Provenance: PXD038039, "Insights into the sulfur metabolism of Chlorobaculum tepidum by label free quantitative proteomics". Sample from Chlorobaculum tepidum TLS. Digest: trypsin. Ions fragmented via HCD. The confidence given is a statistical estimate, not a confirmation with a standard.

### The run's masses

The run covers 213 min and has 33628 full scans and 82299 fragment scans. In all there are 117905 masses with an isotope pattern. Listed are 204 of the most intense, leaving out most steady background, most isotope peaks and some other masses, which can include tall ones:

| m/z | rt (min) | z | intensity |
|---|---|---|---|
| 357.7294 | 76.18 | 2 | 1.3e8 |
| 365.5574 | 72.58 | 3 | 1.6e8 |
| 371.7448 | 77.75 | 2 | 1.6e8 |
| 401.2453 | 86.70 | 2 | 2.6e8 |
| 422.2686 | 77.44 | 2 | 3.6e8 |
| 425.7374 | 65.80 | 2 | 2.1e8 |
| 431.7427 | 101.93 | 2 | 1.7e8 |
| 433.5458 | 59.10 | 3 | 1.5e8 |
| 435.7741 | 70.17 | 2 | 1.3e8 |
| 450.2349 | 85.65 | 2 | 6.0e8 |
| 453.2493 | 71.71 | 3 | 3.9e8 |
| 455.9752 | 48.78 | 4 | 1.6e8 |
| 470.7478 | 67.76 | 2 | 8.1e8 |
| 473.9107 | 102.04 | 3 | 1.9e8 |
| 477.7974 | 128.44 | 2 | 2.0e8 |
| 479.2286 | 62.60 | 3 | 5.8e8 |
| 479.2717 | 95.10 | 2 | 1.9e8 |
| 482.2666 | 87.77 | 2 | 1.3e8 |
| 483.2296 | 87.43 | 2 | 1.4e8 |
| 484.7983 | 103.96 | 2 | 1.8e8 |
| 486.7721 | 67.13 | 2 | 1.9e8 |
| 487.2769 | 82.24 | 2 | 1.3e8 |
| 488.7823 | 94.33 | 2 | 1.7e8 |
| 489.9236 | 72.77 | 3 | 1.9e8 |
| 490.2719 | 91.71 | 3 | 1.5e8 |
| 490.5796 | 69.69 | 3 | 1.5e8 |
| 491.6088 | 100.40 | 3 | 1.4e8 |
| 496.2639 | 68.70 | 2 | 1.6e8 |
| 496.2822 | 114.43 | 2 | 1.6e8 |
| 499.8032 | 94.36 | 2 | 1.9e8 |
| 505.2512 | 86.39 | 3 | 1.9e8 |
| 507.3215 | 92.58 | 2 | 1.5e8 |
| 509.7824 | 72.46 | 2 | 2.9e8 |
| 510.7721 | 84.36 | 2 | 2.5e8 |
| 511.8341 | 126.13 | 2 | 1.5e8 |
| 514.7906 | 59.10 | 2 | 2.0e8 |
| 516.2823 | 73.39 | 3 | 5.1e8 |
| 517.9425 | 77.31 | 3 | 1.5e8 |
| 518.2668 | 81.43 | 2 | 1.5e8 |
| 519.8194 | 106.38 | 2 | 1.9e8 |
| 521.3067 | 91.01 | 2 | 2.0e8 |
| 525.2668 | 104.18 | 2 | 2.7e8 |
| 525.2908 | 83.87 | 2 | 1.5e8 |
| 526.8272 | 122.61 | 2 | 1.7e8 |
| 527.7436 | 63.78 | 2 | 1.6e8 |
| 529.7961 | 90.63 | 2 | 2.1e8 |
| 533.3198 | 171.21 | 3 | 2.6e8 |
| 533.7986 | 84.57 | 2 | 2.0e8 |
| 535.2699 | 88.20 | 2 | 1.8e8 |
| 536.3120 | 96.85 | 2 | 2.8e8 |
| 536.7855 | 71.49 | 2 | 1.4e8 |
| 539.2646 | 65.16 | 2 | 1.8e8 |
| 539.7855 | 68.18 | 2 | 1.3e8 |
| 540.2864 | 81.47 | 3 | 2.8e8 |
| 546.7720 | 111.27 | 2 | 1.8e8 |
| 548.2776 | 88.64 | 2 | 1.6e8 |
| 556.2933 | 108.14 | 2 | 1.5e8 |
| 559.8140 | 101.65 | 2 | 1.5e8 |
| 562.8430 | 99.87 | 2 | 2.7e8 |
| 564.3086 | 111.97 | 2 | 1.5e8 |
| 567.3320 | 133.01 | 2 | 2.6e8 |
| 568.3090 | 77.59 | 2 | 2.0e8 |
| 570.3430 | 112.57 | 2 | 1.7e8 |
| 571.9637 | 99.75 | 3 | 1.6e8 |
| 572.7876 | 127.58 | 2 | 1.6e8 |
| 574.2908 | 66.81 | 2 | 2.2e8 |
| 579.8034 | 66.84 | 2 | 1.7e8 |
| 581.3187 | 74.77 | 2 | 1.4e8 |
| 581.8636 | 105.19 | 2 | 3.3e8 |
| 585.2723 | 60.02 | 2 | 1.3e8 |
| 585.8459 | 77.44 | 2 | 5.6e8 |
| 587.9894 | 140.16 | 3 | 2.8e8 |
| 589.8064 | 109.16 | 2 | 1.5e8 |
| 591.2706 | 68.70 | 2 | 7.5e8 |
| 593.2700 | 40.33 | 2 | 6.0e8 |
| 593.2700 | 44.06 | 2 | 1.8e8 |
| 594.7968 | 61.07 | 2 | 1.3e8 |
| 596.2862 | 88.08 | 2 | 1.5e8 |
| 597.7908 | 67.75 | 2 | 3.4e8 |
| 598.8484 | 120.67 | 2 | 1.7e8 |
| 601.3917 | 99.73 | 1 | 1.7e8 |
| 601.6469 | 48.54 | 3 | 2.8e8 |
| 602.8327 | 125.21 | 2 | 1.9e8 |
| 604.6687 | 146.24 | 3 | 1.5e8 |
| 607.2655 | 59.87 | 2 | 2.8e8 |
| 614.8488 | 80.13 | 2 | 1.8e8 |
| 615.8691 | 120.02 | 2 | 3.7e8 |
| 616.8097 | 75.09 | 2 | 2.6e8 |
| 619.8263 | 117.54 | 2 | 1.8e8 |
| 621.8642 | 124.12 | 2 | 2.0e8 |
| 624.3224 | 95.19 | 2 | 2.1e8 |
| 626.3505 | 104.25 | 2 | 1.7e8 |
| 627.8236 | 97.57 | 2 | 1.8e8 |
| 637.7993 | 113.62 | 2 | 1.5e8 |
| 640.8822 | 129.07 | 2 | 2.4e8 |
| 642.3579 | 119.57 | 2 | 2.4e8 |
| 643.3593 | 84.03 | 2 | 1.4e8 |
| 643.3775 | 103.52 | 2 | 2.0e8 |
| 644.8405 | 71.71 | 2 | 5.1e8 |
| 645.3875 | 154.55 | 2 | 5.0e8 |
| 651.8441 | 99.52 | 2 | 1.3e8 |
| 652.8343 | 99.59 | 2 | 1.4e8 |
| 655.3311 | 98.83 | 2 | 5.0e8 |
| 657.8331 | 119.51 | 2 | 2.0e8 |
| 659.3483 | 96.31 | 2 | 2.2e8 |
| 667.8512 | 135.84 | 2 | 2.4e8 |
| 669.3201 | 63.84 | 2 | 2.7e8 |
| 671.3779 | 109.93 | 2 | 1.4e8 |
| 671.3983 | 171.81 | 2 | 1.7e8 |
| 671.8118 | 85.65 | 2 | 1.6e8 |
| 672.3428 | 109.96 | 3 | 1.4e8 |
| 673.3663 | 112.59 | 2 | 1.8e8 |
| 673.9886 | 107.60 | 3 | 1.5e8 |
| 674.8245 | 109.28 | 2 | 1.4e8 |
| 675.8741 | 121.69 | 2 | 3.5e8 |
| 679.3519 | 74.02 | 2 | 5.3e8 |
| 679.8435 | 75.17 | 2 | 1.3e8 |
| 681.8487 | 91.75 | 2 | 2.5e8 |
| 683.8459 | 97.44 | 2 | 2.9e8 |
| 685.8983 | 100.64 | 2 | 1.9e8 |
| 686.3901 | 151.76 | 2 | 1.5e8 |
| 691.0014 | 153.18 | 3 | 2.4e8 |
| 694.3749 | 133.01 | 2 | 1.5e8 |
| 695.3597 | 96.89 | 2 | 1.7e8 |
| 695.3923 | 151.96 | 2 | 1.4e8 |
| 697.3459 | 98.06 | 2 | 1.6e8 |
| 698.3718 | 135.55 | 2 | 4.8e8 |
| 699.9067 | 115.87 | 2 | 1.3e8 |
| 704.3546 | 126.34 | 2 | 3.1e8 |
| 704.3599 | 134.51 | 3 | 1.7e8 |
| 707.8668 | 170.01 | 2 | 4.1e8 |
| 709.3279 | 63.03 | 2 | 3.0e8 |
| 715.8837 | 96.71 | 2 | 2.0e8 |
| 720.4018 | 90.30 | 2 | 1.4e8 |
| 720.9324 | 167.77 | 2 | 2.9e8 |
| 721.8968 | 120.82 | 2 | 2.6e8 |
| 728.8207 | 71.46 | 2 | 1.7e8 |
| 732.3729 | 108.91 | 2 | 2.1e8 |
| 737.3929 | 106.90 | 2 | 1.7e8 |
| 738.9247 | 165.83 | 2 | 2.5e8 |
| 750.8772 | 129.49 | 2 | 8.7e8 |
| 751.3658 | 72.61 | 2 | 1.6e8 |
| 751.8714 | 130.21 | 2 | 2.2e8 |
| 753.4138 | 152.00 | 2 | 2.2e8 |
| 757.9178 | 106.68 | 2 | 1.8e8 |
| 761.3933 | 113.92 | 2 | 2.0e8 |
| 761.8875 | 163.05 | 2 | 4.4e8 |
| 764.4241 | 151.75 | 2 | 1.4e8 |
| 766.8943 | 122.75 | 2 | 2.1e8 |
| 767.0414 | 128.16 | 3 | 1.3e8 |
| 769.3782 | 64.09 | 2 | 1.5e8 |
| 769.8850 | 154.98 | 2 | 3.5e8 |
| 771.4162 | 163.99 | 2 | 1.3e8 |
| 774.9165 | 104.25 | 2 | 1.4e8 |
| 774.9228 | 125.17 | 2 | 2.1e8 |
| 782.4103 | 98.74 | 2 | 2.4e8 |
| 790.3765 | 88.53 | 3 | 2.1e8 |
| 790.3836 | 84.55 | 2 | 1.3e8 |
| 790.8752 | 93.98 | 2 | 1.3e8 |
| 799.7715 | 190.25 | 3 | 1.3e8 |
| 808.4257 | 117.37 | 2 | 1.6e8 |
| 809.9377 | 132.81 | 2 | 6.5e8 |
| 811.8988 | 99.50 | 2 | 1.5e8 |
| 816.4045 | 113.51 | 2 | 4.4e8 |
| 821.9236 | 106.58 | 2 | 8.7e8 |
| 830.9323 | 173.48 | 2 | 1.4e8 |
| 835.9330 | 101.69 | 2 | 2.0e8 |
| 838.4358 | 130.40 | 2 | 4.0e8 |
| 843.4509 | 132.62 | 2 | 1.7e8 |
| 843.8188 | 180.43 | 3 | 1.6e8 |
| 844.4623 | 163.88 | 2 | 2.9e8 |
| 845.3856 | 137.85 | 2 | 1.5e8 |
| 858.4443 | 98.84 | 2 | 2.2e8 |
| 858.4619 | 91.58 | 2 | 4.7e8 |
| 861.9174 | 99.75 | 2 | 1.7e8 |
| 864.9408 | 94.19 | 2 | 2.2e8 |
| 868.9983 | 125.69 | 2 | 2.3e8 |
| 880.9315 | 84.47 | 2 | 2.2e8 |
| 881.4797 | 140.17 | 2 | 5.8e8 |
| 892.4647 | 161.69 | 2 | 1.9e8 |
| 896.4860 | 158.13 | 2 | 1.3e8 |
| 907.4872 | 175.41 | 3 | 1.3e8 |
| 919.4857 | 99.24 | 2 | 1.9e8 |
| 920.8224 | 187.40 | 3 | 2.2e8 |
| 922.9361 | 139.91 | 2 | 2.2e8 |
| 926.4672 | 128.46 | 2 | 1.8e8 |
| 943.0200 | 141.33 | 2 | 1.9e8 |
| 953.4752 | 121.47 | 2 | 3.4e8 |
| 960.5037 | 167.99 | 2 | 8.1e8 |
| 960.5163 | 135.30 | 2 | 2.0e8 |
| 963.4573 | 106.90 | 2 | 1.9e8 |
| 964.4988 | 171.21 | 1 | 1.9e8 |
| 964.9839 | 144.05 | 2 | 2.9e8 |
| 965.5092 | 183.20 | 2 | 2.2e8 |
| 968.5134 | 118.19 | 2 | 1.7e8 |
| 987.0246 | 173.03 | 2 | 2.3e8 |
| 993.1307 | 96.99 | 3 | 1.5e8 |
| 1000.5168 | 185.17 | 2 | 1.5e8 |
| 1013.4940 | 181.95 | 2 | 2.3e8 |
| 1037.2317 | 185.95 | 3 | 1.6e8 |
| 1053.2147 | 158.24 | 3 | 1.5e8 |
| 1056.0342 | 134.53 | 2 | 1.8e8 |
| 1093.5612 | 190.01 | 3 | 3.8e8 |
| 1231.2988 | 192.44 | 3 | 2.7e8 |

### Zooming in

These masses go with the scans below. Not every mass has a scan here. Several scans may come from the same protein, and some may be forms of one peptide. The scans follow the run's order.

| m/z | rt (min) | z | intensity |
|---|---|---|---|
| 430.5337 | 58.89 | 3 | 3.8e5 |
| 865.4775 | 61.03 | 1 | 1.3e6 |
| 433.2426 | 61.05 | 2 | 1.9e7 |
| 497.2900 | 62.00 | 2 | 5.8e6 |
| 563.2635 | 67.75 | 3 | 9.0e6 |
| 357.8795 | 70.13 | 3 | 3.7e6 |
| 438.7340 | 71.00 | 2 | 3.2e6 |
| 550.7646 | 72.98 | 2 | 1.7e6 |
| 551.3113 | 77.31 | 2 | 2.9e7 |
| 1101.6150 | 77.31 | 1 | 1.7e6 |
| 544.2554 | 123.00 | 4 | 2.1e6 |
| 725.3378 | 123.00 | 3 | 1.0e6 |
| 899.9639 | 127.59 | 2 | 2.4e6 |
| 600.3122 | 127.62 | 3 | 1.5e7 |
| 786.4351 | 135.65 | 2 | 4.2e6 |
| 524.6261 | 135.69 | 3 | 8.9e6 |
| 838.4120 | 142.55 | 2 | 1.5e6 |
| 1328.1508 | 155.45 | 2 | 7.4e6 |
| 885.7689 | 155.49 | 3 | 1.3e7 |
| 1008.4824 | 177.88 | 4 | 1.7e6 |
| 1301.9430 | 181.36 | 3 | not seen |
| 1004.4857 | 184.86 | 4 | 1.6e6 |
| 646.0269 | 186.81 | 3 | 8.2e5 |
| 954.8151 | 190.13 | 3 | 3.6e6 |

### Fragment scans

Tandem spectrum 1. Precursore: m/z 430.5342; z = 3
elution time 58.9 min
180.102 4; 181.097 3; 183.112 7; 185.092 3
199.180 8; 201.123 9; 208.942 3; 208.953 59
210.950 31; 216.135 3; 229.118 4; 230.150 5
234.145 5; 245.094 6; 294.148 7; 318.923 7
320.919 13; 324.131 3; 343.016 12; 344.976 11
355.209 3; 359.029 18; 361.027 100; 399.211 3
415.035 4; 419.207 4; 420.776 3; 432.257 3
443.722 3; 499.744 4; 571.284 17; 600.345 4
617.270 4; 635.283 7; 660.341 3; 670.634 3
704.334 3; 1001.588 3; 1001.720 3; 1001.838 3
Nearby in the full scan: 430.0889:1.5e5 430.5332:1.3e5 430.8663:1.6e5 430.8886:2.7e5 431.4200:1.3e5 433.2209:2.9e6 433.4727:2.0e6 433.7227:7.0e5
Interpreted peaks: 294.148 is y2 | 617.270 is y5 | 229.118 is b2 | 230.150 is y2-CH4SO | 201.123 is a2
Match: IDPM[+15.9949]TVHADM[+15.9949]K
ID confidence: fairly high
Next best: none found

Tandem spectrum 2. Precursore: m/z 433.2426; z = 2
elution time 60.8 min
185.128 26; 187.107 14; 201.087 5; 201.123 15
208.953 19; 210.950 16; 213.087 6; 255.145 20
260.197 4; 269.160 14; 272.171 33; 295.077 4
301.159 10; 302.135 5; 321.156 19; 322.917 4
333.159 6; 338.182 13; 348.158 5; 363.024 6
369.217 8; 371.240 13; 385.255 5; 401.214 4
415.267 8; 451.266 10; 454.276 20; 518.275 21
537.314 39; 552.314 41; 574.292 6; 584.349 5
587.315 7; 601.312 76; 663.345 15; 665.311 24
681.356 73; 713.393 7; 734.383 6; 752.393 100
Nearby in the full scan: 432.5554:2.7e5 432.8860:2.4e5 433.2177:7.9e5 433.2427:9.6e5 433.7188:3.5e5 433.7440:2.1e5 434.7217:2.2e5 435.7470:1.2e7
Interpreted peaks: 338.182 is y2 | 451.266 is y3 | 552.314 is y4 | 681.356 is y5 | 752.393 is y6 | 185.128 is b2 | 321.156 is y2-NH3 | 663.345 is y5-H2O | 734.383 is y6-H2O | 201.087 is int(AE) | 302.135 is int(AET)
Match: IAETIYR
ID confidence: high
Next best: none found
Another precursor seems to contribute: SIM[+15.9949]M[+15.9949]VPR [z=2] - 201.123 is b2 | 272.171 is y2 | 348.158 is b3 | 371.240 is y3 | 518.275 is y4 | 665.311 is y5

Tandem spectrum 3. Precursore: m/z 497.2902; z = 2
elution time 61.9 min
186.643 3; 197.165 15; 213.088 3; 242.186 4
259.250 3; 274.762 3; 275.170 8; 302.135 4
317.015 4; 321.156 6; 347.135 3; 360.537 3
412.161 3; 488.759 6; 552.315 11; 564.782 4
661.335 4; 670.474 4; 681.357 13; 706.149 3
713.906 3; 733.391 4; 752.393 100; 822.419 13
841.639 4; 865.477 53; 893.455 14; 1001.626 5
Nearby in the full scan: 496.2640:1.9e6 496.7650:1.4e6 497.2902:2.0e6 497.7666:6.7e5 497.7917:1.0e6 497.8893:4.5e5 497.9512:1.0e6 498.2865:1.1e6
Compared with scan 2, the neutral mass is about 128.10 Da heavier. Recurring here: scan 2's y4, y5 and y6.
Interpreted peaks: 552.315 is y4 | 681.357 is y5 | 752.393 is y6 | 865.477 is y7 | 242.186 is b2 | 321.156 is y2-NH3 | 302.135 is int(AET)
Match: KIAETIYR
ID confidence: high
Next best: none found

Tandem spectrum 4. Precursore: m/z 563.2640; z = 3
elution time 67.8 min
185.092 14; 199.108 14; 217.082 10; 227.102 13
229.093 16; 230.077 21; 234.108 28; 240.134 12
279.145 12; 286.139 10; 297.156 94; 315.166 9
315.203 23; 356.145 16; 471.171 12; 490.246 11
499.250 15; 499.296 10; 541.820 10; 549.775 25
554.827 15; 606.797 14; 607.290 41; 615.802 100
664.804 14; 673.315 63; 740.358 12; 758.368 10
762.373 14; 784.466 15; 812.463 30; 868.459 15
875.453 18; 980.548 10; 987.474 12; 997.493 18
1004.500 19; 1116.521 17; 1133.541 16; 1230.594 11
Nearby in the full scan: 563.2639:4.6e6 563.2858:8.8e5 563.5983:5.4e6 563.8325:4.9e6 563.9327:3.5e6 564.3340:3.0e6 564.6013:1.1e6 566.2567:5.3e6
Interpreted peaks: 234.108 is y2 | 762.373 is y6 | 875.453 is y7 | 1004.500 is y8 | 1133.541 is y9 | 1230.594 is y10 | 615.802 is y10++ | 673.315 is y11++ | 758.368 is y13++ | 230.077 is b3 | 217.082 is y2-NH3 | 987.474 is y8-NH3 | 1116.521 is y9-NH3 | 606.797 is y10-H2O++ | 607.290 is y10-NH3++ | 664.804 is y11-NH3++ | 199.108 is int(PE-CO) | 227.102 is int(PE) | 286.139 is int(DGI) | 356.145 is int(PEE) | 471.171 is int(DPEE) | 740.358 is int(PEEIRD)
Match: GDGIDPEEIRDKETN
ID confidence: high
Next best: none found

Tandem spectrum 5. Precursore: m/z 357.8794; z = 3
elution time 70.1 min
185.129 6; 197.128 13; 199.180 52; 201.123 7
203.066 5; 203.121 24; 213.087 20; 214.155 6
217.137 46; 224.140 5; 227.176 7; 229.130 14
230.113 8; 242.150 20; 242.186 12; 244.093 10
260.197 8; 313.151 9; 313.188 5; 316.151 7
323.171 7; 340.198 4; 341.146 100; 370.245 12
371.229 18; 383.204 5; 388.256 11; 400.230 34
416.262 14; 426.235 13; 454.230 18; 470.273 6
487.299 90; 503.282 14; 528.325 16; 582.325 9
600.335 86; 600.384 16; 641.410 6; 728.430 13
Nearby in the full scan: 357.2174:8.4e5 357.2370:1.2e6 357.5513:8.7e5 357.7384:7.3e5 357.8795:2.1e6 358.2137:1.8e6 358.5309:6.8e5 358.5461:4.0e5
Interpreted peaks: 260.197 is y2 | 388.256 is y3 | 503.282 is y4 | 600.335 is y5 | 728.430 is y6 | 242.186 is y2-H2O | 370.245 is y3-H2O | 371.229 is y3-NH3 | 582.325 is y5-H2O | 203.121 is a2 | 341.146 is int(PDQ) | 454.230 is int(PDQI)
Match: VMLKPDQIK
ID confidence: high
Next best: none found
Another precursor seems to contribute: LSDLIKPAGR [z=3] - 201.123 is b2 | 316.151 is b3 | 400.230 is y4 | 528.325 is y5 | 641.410 is y6

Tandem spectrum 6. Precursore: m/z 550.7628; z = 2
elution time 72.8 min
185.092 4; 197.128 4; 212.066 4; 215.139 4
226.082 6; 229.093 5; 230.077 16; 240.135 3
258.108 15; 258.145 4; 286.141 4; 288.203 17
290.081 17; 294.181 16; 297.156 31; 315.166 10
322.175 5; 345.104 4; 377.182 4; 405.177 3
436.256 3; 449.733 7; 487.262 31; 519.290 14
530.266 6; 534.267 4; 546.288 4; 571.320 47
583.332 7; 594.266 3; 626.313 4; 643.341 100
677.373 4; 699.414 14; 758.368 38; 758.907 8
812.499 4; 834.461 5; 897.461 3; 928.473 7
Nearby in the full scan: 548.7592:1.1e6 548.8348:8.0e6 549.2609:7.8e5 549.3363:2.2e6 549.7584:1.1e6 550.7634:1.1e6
Against scan 4, the neutral mass is about 587.26 Da lighter. Shared peaks include that scan's b3. Shifted by that mass, divided by the ion's charge: that scan's y9 to 546.288 (y4 here), y10 to 643.341 (y5 here), y10++ to 322.175 (y5++ here).
Interpreted peaks: 288.203 is y2 | 546.288 is y4 | 643.341 is y5 | 322.175 is y5++ | 758.368 is y6 | 928.473 is y8 | 230.077 is b3 | 626.313 is y5-NH3 | 212.066 is b3-H2O | 286.141 is int(DGI)
Match: GDGIDPEEIR
ID confidence: high
Next best: none found

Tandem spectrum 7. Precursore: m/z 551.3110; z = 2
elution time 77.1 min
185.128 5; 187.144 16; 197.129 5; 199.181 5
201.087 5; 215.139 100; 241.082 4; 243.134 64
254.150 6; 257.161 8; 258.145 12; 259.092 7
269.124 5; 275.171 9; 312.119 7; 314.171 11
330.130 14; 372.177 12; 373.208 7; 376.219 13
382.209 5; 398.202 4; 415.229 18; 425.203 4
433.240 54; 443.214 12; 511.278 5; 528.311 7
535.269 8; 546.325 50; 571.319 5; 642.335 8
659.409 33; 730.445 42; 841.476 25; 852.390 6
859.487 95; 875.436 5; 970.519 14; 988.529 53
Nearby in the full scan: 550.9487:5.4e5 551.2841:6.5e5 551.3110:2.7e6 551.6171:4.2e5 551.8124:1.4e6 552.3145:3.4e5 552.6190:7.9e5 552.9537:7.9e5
Interpreted peaks: 275.171 is y2 | 376.219 is y3 | 433.240 is y4 | 546.325 is y5 | 659.409 is y6 | 730.445 is y7 | 859.487 is y8 | 988.529 is y9 | 243.134 is b2 | 372.177 is b3 | 443.214 is b4 | 257.161 is y2-H2O | 258.145 is y2-NH3 | 415.229 is y4-H2O | 528.311 is y5-H2O | 841.476 is y8-H2O | 970.519 is y9-H2O | 425.203 is b4-H2O | 215.139 is a2 | 185.128 is int(AL) | 201.087 is int(EA) | 241.082 is int(EE-H2O) | 259.092 is int(EE) | 312.119 is int(EEA-H2O) | 314.171 is int(EAL) | 330.130 is int(EEA)
Match: IEEALLGTQK
ID confidence: high
Next best: none found

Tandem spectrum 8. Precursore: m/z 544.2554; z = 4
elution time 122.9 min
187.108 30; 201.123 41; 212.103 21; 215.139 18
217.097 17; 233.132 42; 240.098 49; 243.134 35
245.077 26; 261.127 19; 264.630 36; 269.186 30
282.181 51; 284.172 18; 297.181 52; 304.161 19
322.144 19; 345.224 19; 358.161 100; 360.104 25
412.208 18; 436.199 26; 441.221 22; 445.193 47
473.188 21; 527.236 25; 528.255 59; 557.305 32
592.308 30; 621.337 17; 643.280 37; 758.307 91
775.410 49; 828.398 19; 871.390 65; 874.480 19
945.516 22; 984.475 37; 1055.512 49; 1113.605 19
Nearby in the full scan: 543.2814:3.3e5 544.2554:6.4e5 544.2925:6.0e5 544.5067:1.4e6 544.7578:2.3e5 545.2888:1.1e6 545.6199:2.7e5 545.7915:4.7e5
Interpreted peaks: 304.161 is y2 | 441.221 is y3 | 528.255 is y4 | 264.630 is y4++ | 643.280 is y5 | 322.144 is y5++ | 758.307 is y6 | 871.390 is y7 | 436.199 is y7++ | 984.475 is y8 | 1055.512 is y9 | 592.308 is y10++ | 828.398 is y14++ | 240.098 is b2-H2O | 245.077 is int(DE) | 358.161 is int(EDL) | 360.104 is int(DED) | 473.188 is int(DEDL)
Match: EQFNDEDLKALLDDSHER
ID confidence: high
Next best: none found

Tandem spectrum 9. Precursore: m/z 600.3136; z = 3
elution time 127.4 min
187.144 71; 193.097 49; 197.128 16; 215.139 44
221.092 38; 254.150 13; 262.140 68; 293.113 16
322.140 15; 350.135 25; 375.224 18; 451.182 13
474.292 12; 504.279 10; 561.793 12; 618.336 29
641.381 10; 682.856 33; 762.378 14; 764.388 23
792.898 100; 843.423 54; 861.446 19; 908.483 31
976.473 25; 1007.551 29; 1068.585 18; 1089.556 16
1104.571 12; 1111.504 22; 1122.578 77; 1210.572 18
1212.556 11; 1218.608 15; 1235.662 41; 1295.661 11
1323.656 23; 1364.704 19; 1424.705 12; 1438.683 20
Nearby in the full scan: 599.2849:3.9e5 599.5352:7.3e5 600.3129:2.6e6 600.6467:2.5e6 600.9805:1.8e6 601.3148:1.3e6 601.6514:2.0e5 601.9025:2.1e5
Interpreted peaks: 262.140 is y2 | 375.224 is y3 | 474.292 is y4 | 908.483 is y7 | 1007.551 is y8 | 504.279 is y8++ | 1122.578 is y9 | 561.793 is y9++ | 1235.662 is y10 | 618.336 is y10++ | 1364.704 is y11 | 682.856 is y11++ | 764.388 is y12++ | 792.898 is y13++ | 843.423 is y14++ | 215.139 is b2 | 1424.705 is b12 | 1104.571 is y9-H2O | 197.128 is b2-H2O | 254.150 is b3-H2O | 187.144 is a2 | 193.097 is int(GY-CO) | 221.092 is int(GY) | 293.113 is int(YE) | 322.140 is int(TGY) | 350.135 is int(GYE) | 451.182 is int(TGYE)
Match: LTGYEIDVYRDVIDK
ID confidence: high
Next best: none found

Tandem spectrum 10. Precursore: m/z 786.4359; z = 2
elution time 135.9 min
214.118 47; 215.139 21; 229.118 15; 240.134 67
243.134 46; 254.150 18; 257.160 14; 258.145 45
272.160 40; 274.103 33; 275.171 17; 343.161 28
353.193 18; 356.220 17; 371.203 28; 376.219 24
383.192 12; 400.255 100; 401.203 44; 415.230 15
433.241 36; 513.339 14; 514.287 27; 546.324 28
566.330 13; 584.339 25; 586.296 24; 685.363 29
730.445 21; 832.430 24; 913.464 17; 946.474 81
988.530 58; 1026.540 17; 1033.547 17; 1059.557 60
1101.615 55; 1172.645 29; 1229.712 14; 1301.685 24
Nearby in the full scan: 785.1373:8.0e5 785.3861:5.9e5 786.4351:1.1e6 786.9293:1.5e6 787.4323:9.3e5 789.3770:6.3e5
Against scan 7, the neutral mass is about 470.25 Da heavier. Shared peaks include that scan's y2, y3, y4, y5, y7 and y9. Moved by the same mass: that scan's b4 to 913.464 (b9 here).
Interpreted peaks: 275.171 is y2 | 376.219 is y3 | 433.241 is y4 | 546.324 is y5 | 730.445 is y7 | 988.530 is y9 | 1101.615 is y10 | 1229.712 is y11 | 214.118 is b3 | 343.161 is b4 | 584.339 is b6 | 913.464 is b9 | 1026.540 is b10 | 257.160 is y2-H2O | 258.145 is y2-NH3 | 415.230 is y4-H2O | 566.330 is b6-H2O | 254.150 is int(LGT-H2O) | 272.160 is int(LGT)
Match: GGVEKIEEALLGTQK
ID confidence: high
Next best: none found

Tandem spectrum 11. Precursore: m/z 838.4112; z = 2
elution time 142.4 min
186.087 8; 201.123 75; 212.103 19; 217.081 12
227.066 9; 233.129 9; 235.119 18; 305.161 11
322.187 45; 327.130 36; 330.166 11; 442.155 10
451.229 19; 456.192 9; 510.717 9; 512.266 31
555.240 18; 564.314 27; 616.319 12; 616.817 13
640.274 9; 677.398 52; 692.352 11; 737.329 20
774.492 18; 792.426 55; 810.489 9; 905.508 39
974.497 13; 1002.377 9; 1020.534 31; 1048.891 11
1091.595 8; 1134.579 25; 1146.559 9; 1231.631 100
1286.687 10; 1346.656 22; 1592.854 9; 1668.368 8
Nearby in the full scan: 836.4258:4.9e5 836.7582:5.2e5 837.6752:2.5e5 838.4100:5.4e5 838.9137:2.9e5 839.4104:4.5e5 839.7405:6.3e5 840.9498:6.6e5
Interpreted peaks: 322.187 is y2 | 451.229 is y3 | 564.314 is y4 | 677.398 is y5 | 792.426 is y6 | 905.508 is y7 | 1020.534 is y8 | 1134.579 is y9 | 1231.631 is y10 | 616.319 is y10++ | 1346.656 is y11 | 201.123 is b2 | 330.166 is b3 | 305.161 is y2-NH3 | 212.103 is int(PN) | 327.130 is int(DPN) | 442.155 is int(DPND) | 555.240 is int(PNDID) | 616.817 is y10++ M+1
Match: SLEDPNDIDIIEFR
ID confidence: high
Next best: none found

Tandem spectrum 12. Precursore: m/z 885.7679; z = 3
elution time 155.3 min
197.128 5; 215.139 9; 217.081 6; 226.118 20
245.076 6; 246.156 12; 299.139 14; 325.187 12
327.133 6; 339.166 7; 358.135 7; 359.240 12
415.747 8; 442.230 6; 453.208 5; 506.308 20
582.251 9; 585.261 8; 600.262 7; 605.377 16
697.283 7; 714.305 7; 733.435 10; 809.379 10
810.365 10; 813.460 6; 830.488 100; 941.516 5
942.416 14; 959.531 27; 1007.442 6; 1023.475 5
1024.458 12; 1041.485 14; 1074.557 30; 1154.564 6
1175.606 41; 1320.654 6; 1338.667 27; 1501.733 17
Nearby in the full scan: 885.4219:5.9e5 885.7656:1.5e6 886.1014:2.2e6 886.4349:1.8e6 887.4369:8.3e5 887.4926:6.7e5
Interpreted peaks: 246.156 is y2 | 359.240 is y3 | 506.308 is y4 | 605.377 is y5 | 733.435 is y6 | 830.488 is y7 | 415.747 is y7++ | 959.531 is y8 | 1074.557 is y9 | 1175.606 is y10 | 1338.667 is y11 | 1501.733 is y12 | 600.262 is b5 | 714.305 is b6 | 942.416 is b8 | 1041.485 is b9 | 1154.564 is b10 | 813.460 is y7-NH3 | 941.516 is y8-H2O | 1320.654 is y11-H2O | 339.166 is b3-H2O | 453.208 is b4-H2O | 582.251 is b5-H2O | 697.283 is b6-NH3 | 809.379 is b7-H2O | 810.365 is b7-NH3 | 1023.475 is b9-H2O | 1024.458 is b9-NH3 | 215.139 is a2 | 217.081 is int(TD) | 226.118 is int(PQ) | 245.076 is int(DE) | 299.139 is int(YY-CO) | 325.187 is int(PQV) | 327.133 is int(YY) | 358.135 is int(NNE) | 442.230 is int(NIDV)
Match: ELNNENIDVIYYTDEPQVFIAR
ID confidence: high
Next best: none found

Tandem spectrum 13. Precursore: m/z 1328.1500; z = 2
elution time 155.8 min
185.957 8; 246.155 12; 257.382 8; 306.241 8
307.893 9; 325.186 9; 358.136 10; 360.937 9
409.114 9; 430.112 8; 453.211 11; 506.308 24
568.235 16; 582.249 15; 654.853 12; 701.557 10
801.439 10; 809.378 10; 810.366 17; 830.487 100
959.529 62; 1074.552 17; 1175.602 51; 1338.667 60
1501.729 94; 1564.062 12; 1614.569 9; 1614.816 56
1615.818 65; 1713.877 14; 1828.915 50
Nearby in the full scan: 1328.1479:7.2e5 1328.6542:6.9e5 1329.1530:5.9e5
The same neutral mass as scan 12, at another charge. Recurring here: scan 12's y2, y4, y7, y8, y9, y10, y11 and y12.
Interpreted peaks: 246.155 is y2 | 506.308 is y4 | 830.487 is y7 | 959.529 is y8 | 1074.552 is y9 | 1175.602 is y10 | 1338.667 is y11 | 1501.729 is y12 | 1614.816 is y13 | 1713.877 is y14 | 1828.915 is y15 | 453.211 is b4-H2O | 582.249 is b5-H2O | 809.378 is b7-H2O | 810.366 is b7-NH3 | 325.186 is int(PQV) | 358.136 is int(NNE) | 1615.818 is y13 M+1
Match: ELNNENIDVIYYTDEPQVFIAR
ID confidence: high
Next best: none found

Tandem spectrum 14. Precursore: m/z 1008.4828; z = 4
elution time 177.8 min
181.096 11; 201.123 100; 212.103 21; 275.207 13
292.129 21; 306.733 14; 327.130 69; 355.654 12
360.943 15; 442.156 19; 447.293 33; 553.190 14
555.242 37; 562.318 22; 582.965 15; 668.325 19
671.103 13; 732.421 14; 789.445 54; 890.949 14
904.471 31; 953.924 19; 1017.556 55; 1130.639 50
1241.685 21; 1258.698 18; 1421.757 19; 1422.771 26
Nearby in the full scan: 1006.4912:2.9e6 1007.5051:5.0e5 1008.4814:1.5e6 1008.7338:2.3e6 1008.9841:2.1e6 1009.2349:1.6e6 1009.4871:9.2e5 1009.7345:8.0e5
Interpreted peaks: 275.207 is y2 | 447.293 is y4 | 562.318 is y5 | 732.421 is y7 | 789.445 is y8 | 904.471 is y9 | 1017.556 is y10 | 1130.639 is y11 | 1258.698 is y12 | 1421.757 is y13 | 201.123 is b2 | 212.103 is int(PN) | 292.129 is int(YQ) | 327.130 is int(DPN) | 442.156 is int(DPND) | 555.242 is int(PNDID) | 668.325 is int(PNDIDI) | 1422.771 is y13 M+1
Match: SLEDPNDIDIIEFREEFGDDM[+15.9949]IYQLLDGGLDTAKK
ID confidence: fairly high
Next best: none found

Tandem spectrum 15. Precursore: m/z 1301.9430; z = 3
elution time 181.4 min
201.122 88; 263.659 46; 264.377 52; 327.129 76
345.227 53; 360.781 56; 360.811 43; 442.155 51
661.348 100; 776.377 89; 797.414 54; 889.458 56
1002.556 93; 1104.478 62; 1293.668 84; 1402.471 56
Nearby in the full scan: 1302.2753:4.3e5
Interpreted peaks: 661.348 is y7 | 776.377 is y8 | 889.458 is y9 | 1002.556 is y10 | 1293.668 is y12 | 201.122 is b2 | 327.129 is int(DPN) | 442.155 is int(DPND)
Match: SLEDPNDIDIIEFREEFGDDM[+15.9949]IYQLLDGGLDTAK selected as M+1
ID confidence: low
Next best: none found

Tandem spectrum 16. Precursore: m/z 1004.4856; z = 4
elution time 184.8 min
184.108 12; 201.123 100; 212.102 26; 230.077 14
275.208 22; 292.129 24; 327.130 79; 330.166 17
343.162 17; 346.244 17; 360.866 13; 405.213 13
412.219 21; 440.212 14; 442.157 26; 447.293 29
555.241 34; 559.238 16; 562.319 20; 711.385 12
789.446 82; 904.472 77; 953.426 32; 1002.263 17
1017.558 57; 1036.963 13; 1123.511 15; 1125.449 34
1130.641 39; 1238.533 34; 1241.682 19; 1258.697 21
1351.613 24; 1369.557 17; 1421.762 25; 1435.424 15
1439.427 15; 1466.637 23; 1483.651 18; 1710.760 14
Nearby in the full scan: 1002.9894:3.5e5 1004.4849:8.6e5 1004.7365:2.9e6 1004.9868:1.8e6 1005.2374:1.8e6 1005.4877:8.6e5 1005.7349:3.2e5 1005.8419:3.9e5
Compared with scan 14, the neutral mass is about 15.99 Da lighter. Recurring here: that scan's y4, y5, y8, y9, y10, y11, y12 and y13.
Interpreted peaks: 275.208 is y2 | 346.244 is y3 | 447.293 is y4 | 562.319 is y5 | 789.446 is y8 | 904.472 is y9 | 1017.558 is y10 | 1130.641 is y11 | 1258.697 is y12 | 1421.762 is y13 | 711.385 is y13++ | 201.123 is b2 | 330.166 is b3 | 1241.682 is y12-NH3 | 184.108 is int(PN-CO) | 212.102 is int(PN) | 230.077 is int(ND) | 292.129 is int(YQ) | 327.130 is int(DPN) | 343.162 is int(NDI) | 405.213 is int(IYQ) | 440.212 is int(PNDI) | 442.157 is int(DPND) | 555.241 is int(PNDID)
Match: SLEDPNDIDIIEFREEFGDDMIYQLLDGGLDTAKK
ID confidence: fairly high
Next best: none found

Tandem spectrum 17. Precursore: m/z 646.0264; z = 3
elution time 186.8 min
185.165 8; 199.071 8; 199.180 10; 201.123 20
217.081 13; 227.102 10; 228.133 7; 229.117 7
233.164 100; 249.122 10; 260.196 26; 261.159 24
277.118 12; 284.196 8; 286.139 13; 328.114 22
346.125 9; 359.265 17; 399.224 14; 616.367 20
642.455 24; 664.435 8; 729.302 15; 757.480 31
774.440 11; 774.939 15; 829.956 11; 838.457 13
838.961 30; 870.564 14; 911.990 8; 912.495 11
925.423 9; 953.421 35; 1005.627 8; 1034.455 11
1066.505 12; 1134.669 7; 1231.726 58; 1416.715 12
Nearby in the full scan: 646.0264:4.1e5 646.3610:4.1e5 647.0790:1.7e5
Interpreted peaks: 260.196 is y2 | 359.265 is y3 | 642.455 is y6 | 757.480 is y7 | 870.564 is y8 | 1134.669 is y10 | 1231.726 is y11 | 616.367 is y11++ | 838.457 is y15++ | 911.990 is y16++ | 261.159 is b2 | 953.421 is b8 | 1066.505 is b9 | 233.164 is a2 | 925.423 is a8 | 199.071 is int(ES-H2O) | 201.123 is int(EV-CO) | 217.081 is int(ES) | 229.117 is int(EV) | 249.122 is int(FE-CO) | 277.118 is int(FE) | 284.196 is int(GLI) | 286.139 is int(LDG) | 328.114 is int(ESE-H2O) | 346.125 is int(ESE) | 399.224 is int(ILDG) | 912.495 is y16++ M+1
Match: LFESEVPEILDGLIVIK with a sodium ion in place of a proton (+21.982 Da) (unlocalised)
ID confidence: fairly high
Next best: none found

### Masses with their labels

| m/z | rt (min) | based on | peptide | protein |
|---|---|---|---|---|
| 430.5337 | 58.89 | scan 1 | IDPM[+15.9949]TVHADM[+15.9949]K | nusA |
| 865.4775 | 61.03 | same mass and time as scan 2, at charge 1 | IAETIYR | nusA |
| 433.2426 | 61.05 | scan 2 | IAETIYR | nusA |
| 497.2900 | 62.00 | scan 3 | KIAETIYR | nusA |
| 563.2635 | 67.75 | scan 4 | GDGIDPEEIRDKETN | nusA |
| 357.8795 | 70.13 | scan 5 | VMLKPDQIK | nusA |
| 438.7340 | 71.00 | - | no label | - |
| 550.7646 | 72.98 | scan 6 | GDGIDPEEIR | nusA |
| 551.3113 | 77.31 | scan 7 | IEEALLGTQK | nusA |
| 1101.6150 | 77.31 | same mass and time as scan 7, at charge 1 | IEEALLGTQK | nusA |
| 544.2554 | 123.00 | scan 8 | EQFNDEDLKALLDDSHER | nusA |
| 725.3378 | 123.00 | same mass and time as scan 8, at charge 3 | EQFNDEDLKALLDDSHER | nusA |
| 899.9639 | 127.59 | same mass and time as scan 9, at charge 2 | LTGYEIDVYRDVIDK | nusA |
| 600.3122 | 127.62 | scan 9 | LTGYEIDVYRDVIDK | nusA |
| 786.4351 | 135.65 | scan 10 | GGVEKIEEALLGTQK | nusA |
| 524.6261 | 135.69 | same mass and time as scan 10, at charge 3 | GGVEKIEEALLGTQK | nusA |
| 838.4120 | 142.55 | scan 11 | SLEDPNDIDIIEFR | nusA |
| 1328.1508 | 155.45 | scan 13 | ELNNENIDVIYYTDEPQVFIAR | nusA |
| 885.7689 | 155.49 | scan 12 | ELNNENIDVIYYTDEPQVFIAR | nusA |
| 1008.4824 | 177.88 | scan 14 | SLEDPNDIDIIEFREEFGDDM[+15.9949]IYQLLDGGLDTAKK | nusA |
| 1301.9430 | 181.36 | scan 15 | SLEDPNDIDIIEFREEFGDDM[+15.9949]IYQLLDGGLDTAK selected as M+1 (uncertain) | nusA, if the peptide is right |
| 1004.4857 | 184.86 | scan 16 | SLEDPNDIDIIEFREEFGDDMIYQLLDGGLDTAKK | nusA |
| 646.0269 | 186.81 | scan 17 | LFESEVPEILDGLIVIK + a sodium ion in place of a proton (+21.982 Da) (site open) | nusA |
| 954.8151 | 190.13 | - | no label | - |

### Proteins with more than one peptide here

- Scans 1, 2, 3, 4, 5, 6, 7, 8, 9, 10, 11, 12, 13, 14, 16 and 17: 14 peptides of Transcription termination/antitermination protein NusA (nusA, Q8KFT2). These scans cover residues 252-268, 309-330, 337-347, 353-361, 377-426, 430-444, 475-482, 486-503 and 507-521 of its 521 residues. Scan 15 may belong here too.